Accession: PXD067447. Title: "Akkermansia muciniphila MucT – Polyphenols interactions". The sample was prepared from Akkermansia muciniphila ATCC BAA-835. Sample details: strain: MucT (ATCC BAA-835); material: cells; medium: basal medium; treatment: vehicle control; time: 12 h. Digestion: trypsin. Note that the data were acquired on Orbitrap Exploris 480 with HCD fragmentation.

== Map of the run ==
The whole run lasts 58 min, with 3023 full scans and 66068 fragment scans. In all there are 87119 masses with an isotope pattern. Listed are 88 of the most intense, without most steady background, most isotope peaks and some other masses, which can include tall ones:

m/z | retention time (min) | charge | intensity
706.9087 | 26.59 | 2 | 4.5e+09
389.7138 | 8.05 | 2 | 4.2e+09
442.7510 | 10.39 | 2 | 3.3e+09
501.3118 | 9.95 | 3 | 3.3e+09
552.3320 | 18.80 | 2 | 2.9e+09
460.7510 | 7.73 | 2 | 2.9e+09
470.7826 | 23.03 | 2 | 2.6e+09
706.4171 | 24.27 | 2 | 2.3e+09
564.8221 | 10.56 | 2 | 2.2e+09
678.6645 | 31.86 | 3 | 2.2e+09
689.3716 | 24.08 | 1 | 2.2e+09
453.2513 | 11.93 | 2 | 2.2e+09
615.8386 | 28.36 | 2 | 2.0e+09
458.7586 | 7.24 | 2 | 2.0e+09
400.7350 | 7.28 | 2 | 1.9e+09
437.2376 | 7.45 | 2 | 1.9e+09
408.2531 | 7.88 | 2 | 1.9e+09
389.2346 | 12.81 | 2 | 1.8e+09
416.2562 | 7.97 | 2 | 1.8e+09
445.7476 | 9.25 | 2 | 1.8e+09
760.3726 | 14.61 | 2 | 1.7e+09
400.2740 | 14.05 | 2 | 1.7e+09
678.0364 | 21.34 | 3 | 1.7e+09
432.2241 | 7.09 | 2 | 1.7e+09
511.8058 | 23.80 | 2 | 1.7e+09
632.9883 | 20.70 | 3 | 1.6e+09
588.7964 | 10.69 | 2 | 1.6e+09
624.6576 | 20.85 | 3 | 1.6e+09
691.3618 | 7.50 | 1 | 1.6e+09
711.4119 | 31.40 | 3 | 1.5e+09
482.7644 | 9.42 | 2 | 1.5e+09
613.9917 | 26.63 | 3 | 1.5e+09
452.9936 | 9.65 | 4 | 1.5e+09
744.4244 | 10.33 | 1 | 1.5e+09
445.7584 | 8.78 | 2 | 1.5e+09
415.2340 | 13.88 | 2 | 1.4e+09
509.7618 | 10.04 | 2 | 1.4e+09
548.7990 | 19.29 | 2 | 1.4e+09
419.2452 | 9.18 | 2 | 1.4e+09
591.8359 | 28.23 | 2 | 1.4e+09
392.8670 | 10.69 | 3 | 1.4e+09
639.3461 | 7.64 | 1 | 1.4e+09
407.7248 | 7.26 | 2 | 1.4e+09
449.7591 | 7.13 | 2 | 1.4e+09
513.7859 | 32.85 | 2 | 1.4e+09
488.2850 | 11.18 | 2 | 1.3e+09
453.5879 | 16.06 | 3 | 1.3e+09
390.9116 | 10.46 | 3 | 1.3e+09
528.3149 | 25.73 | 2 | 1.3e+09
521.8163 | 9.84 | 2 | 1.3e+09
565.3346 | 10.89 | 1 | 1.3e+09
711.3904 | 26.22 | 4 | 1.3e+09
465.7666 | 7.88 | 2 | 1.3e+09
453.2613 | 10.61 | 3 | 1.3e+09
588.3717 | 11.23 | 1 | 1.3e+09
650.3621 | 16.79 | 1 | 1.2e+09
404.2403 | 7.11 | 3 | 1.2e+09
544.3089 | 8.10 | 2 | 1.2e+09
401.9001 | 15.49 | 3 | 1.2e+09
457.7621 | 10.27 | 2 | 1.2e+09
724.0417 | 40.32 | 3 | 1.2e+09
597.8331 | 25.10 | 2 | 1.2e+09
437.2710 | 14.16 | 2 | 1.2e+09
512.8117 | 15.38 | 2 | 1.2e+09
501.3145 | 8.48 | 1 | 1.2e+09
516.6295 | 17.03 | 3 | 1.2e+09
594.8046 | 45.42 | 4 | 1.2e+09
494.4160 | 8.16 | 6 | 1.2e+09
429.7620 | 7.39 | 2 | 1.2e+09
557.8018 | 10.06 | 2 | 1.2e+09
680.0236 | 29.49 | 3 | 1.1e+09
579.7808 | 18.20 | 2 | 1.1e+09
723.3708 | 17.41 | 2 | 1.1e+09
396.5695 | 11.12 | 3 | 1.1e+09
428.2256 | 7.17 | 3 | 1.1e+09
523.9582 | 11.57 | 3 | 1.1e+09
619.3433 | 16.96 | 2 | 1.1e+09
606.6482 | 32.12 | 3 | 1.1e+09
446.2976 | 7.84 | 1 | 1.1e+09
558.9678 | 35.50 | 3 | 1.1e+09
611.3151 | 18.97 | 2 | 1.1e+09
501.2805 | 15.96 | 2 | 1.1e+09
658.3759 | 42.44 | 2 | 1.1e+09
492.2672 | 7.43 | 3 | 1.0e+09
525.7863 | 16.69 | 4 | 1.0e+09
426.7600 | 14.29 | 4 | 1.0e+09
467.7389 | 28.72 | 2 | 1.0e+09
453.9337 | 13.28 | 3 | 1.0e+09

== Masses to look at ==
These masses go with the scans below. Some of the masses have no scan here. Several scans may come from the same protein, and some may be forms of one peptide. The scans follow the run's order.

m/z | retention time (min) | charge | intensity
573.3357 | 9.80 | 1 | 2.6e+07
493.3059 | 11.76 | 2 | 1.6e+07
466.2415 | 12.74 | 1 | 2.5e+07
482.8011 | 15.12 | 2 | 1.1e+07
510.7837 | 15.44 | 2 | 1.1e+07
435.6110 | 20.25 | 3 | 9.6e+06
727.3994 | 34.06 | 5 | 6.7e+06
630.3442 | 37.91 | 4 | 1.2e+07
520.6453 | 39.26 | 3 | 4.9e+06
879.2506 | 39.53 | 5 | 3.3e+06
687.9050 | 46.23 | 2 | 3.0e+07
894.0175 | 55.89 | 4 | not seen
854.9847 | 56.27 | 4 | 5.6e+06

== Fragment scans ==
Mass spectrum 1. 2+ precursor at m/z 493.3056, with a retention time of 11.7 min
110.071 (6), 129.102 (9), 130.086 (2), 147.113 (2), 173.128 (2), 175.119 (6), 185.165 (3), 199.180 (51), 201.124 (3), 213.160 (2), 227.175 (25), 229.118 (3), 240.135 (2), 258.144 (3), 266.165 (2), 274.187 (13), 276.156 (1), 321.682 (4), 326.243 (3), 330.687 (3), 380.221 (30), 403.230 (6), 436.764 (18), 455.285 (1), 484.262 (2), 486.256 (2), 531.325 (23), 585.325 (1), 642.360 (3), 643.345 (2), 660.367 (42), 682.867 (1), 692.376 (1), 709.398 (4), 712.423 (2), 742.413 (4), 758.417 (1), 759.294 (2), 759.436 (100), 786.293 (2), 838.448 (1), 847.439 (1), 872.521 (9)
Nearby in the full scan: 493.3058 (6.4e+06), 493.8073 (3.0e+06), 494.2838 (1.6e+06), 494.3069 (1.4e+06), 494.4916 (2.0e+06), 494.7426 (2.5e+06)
Best hit: LIVEKEVR
Estimated confidence: almost certain, 99%
From: HNH Cas9-type domain-containing protein (Amuc_2010, B2UP49)
Peak labels:
175.119 → y1
185.165 → internal IV-CO
199.180 → a2
201.124 → internal VE-CO
213.160 → internal IV
227.175 → b2
229.118 → internal VE
240.135 → internal EK-H2O
258.144 → internal EK
266.165 → y4^2
274.187 → y2
321.682 → y5-H2O^2
326.243 → b3
330.687 → y5^2
380.221 → y6^2
403.230 → y3
436.764 → y7^2
455.285 → b4
486.256 → internal VEKE
531.325 → y4
642.360 → y5-H2O
643.345 → y5-NH3
660.367 → y5
712.423 → b6
742.413 → y6-NH3
759.436 → y6
872.521 → y7

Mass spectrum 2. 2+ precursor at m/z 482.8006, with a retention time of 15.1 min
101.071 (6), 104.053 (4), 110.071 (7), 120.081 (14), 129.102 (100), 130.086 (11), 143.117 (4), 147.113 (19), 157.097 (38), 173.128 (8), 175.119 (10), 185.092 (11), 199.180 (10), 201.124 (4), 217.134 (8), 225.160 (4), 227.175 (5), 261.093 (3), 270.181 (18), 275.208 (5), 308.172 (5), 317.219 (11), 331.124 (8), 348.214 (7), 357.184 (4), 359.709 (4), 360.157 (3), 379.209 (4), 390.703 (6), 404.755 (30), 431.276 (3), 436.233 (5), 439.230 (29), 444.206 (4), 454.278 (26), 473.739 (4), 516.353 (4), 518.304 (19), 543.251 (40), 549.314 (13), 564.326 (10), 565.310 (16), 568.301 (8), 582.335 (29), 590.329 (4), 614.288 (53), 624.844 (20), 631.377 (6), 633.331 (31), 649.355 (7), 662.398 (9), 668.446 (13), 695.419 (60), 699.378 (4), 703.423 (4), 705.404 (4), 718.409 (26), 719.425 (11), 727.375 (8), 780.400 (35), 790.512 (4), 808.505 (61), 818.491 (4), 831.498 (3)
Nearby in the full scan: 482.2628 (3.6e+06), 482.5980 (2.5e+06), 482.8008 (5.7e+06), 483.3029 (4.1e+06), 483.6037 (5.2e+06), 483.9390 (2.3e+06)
Best hit: GVLLQHGIK
Estimated confidence: almost certain, 99%
From: HNH Cas9-type domain-containing protein (Amuc_2010, B2UP49)
Peak labels:
101.071 → immonium Q
110.071 → immonium H
129.102 → a2
130.086 → y1-NH3
147.113 → y1
157.097 → b2
199.180 → internal LL-CO
227.175 → internal LL
270.181 → b3
308.172 → internal HGI
317.219 → y3
348.214 → y6^2
379.209 → internal LQH
404.755 → y7^2
436.233 → internal LQHG
454.278 → y4
565.310 → y5-NH3
582.335 → y5
695.419 → y6
705.404 → b7
808.505 → y7
818.491 → b8

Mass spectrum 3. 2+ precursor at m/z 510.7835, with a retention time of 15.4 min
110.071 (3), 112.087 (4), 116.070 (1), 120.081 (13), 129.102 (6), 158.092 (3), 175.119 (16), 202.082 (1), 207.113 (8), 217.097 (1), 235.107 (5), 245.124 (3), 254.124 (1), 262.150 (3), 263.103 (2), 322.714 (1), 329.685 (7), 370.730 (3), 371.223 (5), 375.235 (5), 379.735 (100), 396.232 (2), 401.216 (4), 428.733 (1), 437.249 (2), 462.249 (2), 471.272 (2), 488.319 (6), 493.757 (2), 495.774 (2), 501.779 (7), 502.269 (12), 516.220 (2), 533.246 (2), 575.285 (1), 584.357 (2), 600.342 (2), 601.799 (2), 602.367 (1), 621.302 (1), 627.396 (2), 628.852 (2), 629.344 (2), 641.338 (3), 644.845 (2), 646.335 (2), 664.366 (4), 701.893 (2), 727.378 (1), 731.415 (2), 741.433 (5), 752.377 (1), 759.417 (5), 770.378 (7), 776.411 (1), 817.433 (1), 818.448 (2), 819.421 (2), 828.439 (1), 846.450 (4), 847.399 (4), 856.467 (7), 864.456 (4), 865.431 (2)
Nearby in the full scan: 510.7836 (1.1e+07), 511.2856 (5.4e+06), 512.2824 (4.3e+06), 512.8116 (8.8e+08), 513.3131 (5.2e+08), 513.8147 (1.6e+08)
Best hit: FDNRIISR
Estimated confidence: almost certain, 99%
From: HNH Cas9-type domain-containing protein (Amuc_2010, B2UP49)
Peak labels:
112.087 → immonium R-NH3
120.081 → immonium F
158.092 → y1-NH3
175.119 → y1
235.107 → a2
245.124 → y2-NH3
262.150 → y2
263.103 → b2
322.714 → y5^2
370.730 → y6-H2O^2
371.223 → y6-NH3^2
375.235 → y3
379.735 → y6^2
428.733 → y7-NH3^2
437.249 → y7^2
488.319 → y4
501.779 → p-H2O^2
502.269 → p-NH3^2
516.220 → b4-NH3
533.246 → b4
627.396 → y5-NH3
646.335 → b5
731.415 → a6
741.433 → y6-NH3
759.417 → b6
818.448 → a7
828.439 → b7-H2O
846.450 → b7
856.467 → y7-NH3

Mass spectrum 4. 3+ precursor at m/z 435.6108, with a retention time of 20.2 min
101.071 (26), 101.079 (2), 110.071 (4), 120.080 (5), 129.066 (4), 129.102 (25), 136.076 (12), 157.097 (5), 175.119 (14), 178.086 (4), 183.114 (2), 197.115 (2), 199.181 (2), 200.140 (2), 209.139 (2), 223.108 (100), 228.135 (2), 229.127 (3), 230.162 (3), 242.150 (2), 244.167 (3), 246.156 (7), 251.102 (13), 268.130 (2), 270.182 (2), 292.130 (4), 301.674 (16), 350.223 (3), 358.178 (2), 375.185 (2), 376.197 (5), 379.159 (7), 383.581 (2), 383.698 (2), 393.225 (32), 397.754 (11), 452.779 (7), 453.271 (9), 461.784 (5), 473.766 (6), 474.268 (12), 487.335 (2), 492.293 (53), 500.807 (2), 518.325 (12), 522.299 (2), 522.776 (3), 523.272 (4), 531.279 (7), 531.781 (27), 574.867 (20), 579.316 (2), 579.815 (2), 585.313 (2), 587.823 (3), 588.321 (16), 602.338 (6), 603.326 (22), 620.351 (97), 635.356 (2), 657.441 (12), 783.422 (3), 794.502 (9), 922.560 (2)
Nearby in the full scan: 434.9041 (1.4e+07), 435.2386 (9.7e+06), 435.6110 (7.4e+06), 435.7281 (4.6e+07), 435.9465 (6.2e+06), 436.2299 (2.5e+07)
Compared with scan 2, this peptide measures about 340.22 Da heavier. The peaks in common include that scan's b2 and b3. Shifted by that mass, divided by the ion's charge: scan 2's y1 to 487.335 (y4 here), y3 to 657.441 (y6 here), y4 to 794.502 (y7 here), y5 to 922.560 (y8 here), y6^2 to 518.325 (y9^2 here).
Best hit: GVLLQHGIKLAR
Estimated confidence: almost certain, 99%
From: HNH Cas9-type domain-containing protein (Amuc_2010, B2UP49)
Peak labels:
101.071 → immonium Q
110.071 → immonium H
129.102 → a2
157.097 → b2
175.119 → y1
229.127 → y2-NH3
246.156 → y2
270.182 → b3
383.581 → y10^3
397.754 → y7^2
453.271 → y8-NH3^2
461.784 → y8^2
487.335 → y4
518.325 → y9^2
574.867 → y10^2
657.441 → y6
794.502 → y7
922.560 → y8
Probably mixed in: SYQVFAR [z=2] - b2 251.102, b3 379.159, y3 393.225, y4 492.293, y5 620.351

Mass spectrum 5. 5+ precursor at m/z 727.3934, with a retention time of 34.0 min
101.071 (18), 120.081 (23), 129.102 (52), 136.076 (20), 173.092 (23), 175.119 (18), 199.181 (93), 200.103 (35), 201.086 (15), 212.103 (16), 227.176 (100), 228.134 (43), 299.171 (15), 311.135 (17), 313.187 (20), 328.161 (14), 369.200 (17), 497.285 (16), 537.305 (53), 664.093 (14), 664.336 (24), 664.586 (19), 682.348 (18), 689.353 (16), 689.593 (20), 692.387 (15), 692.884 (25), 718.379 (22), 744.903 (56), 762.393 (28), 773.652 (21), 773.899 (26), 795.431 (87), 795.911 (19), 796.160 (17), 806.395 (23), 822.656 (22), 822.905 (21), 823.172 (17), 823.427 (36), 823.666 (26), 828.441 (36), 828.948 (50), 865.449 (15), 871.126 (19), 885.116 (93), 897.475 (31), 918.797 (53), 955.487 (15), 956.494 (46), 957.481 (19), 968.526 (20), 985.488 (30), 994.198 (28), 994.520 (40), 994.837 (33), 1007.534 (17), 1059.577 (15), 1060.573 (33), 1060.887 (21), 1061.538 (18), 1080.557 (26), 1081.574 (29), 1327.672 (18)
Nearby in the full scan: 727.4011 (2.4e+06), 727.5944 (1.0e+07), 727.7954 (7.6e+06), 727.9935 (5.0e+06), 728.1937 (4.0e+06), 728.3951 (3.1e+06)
Best hit: LLVQAQIITPEMKETSGHPAPFYLASEALKGHR
Estimated confidence: highly likely, 90%
From: HNH Cas9-type domain-containing protein (Amuc_2010, B2UP49)
Peak labels:
101.071 → immonium Q
120.081 → immonium F
136.076 → immonium Y
175.119 → y1
199.181 → a2
227.176 → b2
299.171 → internal VQA
313.187 → internal AQI
328.161 → internal QAQ
369.200 → y3
744.903 → y13^2
828.948 → y15^2
885.116 → y24^3
918.797 → y25^3
956.494 → y26^3
968.526 → y9
994.198 → y27^3

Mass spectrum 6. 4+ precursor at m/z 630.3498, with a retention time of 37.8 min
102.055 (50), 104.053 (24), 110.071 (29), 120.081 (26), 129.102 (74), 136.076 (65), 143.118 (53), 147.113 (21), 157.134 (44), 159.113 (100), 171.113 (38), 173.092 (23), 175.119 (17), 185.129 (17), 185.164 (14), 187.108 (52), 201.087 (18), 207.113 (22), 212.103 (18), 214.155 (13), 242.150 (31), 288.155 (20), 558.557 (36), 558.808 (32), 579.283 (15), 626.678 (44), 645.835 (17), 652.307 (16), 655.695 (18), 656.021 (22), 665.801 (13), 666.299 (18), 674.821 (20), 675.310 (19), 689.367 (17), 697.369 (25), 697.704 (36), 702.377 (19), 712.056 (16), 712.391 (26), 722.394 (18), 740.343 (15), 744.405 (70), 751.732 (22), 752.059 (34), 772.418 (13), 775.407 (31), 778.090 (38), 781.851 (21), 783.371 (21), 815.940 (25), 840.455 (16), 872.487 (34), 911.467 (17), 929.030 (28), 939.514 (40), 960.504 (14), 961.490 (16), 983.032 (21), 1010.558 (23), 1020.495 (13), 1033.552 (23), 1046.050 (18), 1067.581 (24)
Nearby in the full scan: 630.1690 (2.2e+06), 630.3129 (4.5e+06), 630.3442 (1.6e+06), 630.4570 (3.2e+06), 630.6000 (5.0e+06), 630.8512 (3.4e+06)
Best hit: SVTPNYLLNLLKSRGESGEALEK
Estimated confidence: highly likely, 90%
From: HNH Cas9-type domain-containing protein (Amuc_2010, B2UP49)
Peak labels:
102.055 → immonium E
129.102 → y1-H2O
136.076 → immonium Y
147.113 → y1
159.113 → a2
187.108 → b2
288.155 → b3
558.557 → y20^4
558.808 → y20^4 iso1
645.835 → y12^2
702.377 → y13^2
712.056 → y19^3
712.391 → y19^3 iso1
744.405 → y20^3
775.407 → b7
778.090 → y21^3
815.940 → y15^2
872.487 → y16^2
929.030 → y17^2
1010.558 → y18^2
1067.581 → y19^2

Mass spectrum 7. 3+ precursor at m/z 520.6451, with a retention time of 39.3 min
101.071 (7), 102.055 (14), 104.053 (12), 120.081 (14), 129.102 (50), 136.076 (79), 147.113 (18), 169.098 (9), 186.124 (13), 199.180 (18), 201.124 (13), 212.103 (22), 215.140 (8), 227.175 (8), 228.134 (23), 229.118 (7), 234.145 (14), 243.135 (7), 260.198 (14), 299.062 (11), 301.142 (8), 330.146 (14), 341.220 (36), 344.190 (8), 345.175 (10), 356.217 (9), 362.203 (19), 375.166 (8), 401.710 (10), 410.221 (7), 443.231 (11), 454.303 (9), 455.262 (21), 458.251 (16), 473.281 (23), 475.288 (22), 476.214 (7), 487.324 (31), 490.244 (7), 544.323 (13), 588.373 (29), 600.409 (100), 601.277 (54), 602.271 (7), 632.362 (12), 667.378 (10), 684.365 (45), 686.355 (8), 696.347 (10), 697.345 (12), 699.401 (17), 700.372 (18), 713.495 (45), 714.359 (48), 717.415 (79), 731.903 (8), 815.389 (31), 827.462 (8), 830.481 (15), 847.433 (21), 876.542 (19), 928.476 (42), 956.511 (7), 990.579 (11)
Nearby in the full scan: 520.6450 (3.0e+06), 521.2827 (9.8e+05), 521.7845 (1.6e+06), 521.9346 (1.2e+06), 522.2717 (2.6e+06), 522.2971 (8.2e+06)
Best hit: GKSVTPNYLLNLLK
Estimated confidence: almost certain, 99%
From: HNH Cas9-type domain-containing protein (Amuc_2010, B2UP49)
Peak labels:
129.102 → y1-H2O
136.076 → immonium Y
147.113 → y1
169.098 → b2-NH3
186.124 → b2
228.134 → b5-H2O^2
260.198 → y2
341.220 → internal LLN
375.166 → internal PNY
454.303 → internal LLNL
455.262 → b5-H2O
473.281 → b5
476.214 → internal TPNY
487.324 → y4
544.323 → y9^2
600.409 → y5
684.365 → b7
713.495 → y6
847.433 → b8

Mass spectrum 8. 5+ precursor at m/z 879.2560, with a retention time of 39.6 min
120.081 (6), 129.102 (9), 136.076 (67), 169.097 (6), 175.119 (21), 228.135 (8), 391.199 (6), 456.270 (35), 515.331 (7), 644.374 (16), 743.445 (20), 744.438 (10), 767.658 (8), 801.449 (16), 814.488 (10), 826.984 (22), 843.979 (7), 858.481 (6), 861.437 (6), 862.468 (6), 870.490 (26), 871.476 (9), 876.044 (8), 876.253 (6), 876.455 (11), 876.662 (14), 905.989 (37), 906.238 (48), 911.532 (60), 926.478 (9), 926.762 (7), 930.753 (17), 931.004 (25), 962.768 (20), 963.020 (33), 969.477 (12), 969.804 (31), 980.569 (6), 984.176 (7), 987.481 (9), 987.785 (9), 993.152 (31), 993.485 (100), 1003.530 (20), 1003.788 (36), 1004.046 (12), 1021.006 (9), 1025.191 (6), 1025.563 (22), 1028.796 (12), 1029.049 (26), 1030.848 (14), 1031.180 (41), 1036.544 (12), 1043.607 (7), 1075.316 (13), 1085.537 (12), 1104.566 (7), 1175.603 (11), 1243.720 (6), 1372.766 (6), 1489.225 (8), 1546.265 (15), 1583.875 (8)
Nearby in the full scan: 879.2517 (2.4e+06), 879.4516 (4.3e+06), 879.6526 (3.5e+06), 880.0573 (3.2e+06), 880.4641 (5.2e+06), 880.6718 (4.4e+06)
Best hit: AISSRLGKETETNVSNYFTLHPDSEEALYLNPAVEVLQR as its M+1 isotope
Estimated confidence: less likely, 35%
Close rivals: AISSRLGKETETN[Deamidated]VSNYFTLHPDSEEALYLNPAVEVLQR - less likely, 30%; AISSRLGKETETNVSN[Deamidated]YFTLHPDSEEALYLNPAVEVLQR - less likely, 25%
The extra dalton could be deamidation or an isotope peak.
From: HNH Cas9-type domain-containing protein (Amuc_2010, B2UP49)
Peak labels, taking the likeliest candidate:
120.081 → immonium F
136.076 → immonium Y
175.119 → y1
391.199 → internal YLN
456.270 → y8^2
515.331 → y4
644.374 → y5
743.445 → y6
814.488 → y7
911.532 → y8
969.477 → b26^3
969.804 → b26^3 iso1
993.152 → b27^3
993.485 → b27^3 iso1
1025.563 → y9
1030.848 → b28^3
1031.180 → b28^3 iso1
1489.225 → b27^2

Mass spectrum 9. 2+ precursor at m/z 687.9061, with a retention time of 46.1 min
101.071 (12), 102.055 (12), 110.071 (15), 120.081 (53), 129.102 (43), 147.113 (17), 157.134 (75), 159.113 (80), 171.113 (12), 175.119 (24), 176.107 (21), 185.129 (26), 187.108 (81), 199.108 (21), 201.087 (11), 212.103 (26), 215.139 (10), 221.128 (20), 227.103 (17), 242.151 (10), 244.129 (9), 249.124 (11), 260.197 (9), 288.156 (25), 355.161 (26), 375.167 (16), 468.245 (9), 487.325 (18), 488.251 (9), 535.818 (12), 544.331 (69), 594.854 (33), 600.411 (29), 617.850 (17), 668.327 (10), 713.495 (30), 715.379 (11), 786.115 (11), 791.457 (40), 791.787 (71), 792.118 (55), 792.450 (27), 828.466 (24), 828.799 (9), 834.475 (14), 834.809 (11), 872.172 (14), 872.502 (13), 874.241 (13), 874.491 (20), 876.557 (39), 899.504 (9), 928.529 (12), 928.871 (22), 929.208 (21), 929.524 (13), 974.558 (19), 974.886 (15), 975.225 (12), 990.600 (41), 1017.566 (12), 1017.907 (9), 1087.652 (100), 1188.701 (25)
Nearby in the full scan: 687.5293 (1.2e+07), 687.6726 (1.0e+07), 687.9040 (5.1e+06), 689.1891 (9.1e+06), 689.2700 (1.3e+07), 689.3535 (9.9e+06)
Relative to scan 7, the neutral mass is about 185.12 Da lighter. The peaks in common include scan 7's y1, y2, y4, y5, y6 and y9^2.
Best hit: SVTPNYLLNLLK
Estimated confidence: almost certain, 99%
From: HNH Cas9-type domain-containing protein (Amuc_2010, B2UP49)
Peak labels:
129.102 → y1-H2O
147.113 → y1
159.113 → a2
187.108 → b2
260.197 → y2
288.156 → b3
375.167 → internal PNY
487.325 → y4
488.251 → internal PNYL
535.818 → y9-NH3^2
544.331 → y9^2
594.854 → y10^2
600.411 → y5
713.495 → y6
715.379 → internal PNYLLN
876.557 → y7
990.600 → y8
1087.652 → y9
1188.701 → y10

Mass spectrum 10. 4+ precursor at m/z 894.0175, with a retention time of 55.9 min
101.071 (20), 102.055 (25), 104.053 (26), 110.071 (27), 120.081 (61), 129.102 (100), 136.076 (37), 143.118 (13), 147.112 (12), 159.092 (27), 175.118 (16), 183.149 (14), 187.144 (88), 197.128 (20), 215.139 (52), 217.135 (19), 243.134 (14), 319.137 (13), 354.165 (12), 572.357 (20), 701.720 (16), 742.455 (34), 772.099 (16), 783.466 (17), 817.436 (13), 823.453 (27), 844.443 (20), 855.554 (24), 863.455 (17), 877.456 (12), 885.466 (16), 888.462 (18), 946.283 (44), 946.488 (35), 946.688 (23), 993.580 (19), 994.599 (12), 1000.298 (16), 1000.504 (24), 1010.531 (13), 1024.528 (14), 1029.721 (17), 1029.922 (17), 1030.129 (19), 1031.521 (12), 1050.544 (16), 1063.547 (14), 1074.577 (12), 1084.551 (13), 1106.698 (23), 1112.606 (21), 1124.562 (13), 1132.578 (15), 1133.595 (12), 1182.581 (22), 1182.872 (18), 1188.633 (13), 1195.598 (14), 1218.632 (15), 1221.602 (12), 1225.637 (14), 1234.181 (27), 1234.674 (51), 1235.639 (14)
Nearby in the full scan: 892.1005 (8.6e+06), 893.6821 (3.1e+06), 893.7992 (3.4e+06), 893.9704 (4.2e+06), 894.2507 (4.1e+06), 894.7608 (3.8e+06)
Best hit: RILELSAPLIPGLTAEIIELIAQHHPLTTEQR
Estimated confidence: about even, 60%
From: HNH Cas9-type domain-containing protein (Amuc_2010, B2UP49), if the peptide is right
Peak labels:
101.071 → immonium Q
102.055 → immonium E
110.071 → immonium H
175.118 → y1
783.466 → b7
844.443 → y7
1106.698 → b10
1225.637 → y22-NH3^2
1234.181 → y22^2
1234.674 → y22^2 iso1

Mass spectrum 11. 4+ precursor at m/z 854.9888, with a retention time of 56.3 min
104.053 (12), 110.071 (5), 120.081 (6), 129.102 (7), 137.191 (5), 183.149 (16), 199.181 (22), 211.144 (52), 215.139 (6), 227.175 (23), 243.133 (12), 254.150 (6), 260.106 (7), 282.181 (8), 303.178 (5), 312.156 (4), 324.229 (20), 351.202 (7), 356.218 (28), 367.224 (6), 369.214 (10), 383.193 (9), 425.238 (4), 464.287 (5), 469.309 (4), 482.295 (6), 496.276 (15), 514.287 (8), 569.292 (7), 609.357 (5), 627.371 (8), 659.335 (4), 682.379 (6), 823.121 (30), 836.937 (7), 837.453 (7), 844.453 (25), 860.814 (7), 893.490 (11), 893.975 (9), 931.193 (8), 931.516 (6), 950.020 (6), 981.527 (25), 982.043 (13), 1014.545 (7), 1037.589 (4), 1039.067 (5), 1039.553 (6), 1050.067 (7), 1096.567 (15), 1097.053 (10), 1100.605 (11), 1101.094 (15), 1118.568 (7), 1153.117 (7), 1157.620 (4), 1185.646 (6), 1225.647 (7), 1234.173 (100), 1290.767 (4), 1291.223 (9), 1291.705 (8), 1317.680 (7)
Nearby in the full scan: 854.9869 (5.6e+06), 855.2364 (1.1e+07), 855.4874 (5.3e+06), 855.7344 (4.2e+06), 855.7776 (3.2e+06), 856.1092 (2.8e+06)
Best hit: ILELSAPLIPGLTAEIIELIAQHHPLTTEQR
Estimated confidence: almost certain, 99%
From: HNH Cas9-type domain-containing protein (Amuc_2010, B2UP49)
Peak labels:
110.071 → immonium H
183.149 → internal PL-CO
199.181 → a2
211.144 → internal PL
215.139 → internal LT
227.175 → b2
243.133 → internal LE
282.181 → internal APL
303.178 → y2
324.229 → internal PLI
356.218 → b3
369.214 → internal LSAP
469.309 → b4
569.292 → internal PGLTAE
609.357 → b6-H2O
627.371 → b6
659.335 → y11^2
823.121 → y22^3
836.937 → y14^2
844.453 → y7
860.814 → y23^3
893.490 → y15^2
950.020 → y16^2
981.527 → y8
1014.545 → y17^2
1050.067 → y18^2
1100.605 → y19^2
1118.568 → y9
1185.646 → y21^2
1225.647 → y22-NH3^2
1234.173 → y22^2
1317.680 → y11

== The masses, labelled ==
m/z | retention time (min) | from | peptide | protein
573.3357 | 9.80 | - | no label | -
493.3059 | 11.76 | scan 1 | LIVEKEVR | HNH Cas9-type domain-containing protein (B2UP49)
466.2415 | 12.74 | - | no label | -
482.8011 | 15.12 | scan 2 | GVLLQHGIK | HNH Cas9-type domain-containing protein (B2UP49)
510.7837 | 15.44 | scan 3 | FDNRIISR | HNH Cas9-type domain-containing protein (B2UP49)
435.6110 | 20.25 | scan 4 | GVLLQHGIKLAR | HNH Cas9-type domain-containing protein (B2UP49)
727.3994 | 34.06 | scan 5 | LLVQAQIITPEMKETSGHPAPFYLASEALKGHR | HNH Cas9-type domain-containing protein (B2UP49)
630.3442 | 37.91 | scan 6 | SVTPNYLLNLLKSRGESGEALEK | HNH Cas9-type domain-containing protein (B2UP49)
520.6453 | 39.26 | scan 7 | GKSVTPNYLLNLLK | HNH Cas9-type domain-containing protein (B2UP49)
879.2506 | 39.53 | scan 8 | AISSRLGKETETNVSNYFTLHPDSEEALYLNPAVEVLQR as its M+1 isotope (uncertain) | HNH Cas9-type domain-containing protein (B2UP49)
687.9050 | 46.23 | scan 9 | SVTPNYLLNLLK | HNH Cas9-type domain-containing protein (B2UP49)
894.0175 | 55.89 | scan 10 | RILELSAPLIPGLTAEIIELIAQHHPLTTEQR (uncertain) | HNH Cas9-type domain-containing protein (B2UP49), if the peptide is right
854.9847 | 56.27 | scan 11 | ILELSAPLIPGLTAEIIELIAQHHPLTTEQR | HNH Cas9-type domain-containing protein (B2UP49)

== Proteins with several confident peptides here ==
- Scans 1, 2, 3, 4, 5, 6, 7, 8, 9 and 11: 10 peptides of HNH Cas9-type domain-containing protein (Amuc_2010, B2UP49). These scans cover residues 74-106, 200-207, 209-251, 266-273, 358-396 and 418-442 of its 1101 residues. Scan 10 may belong here too.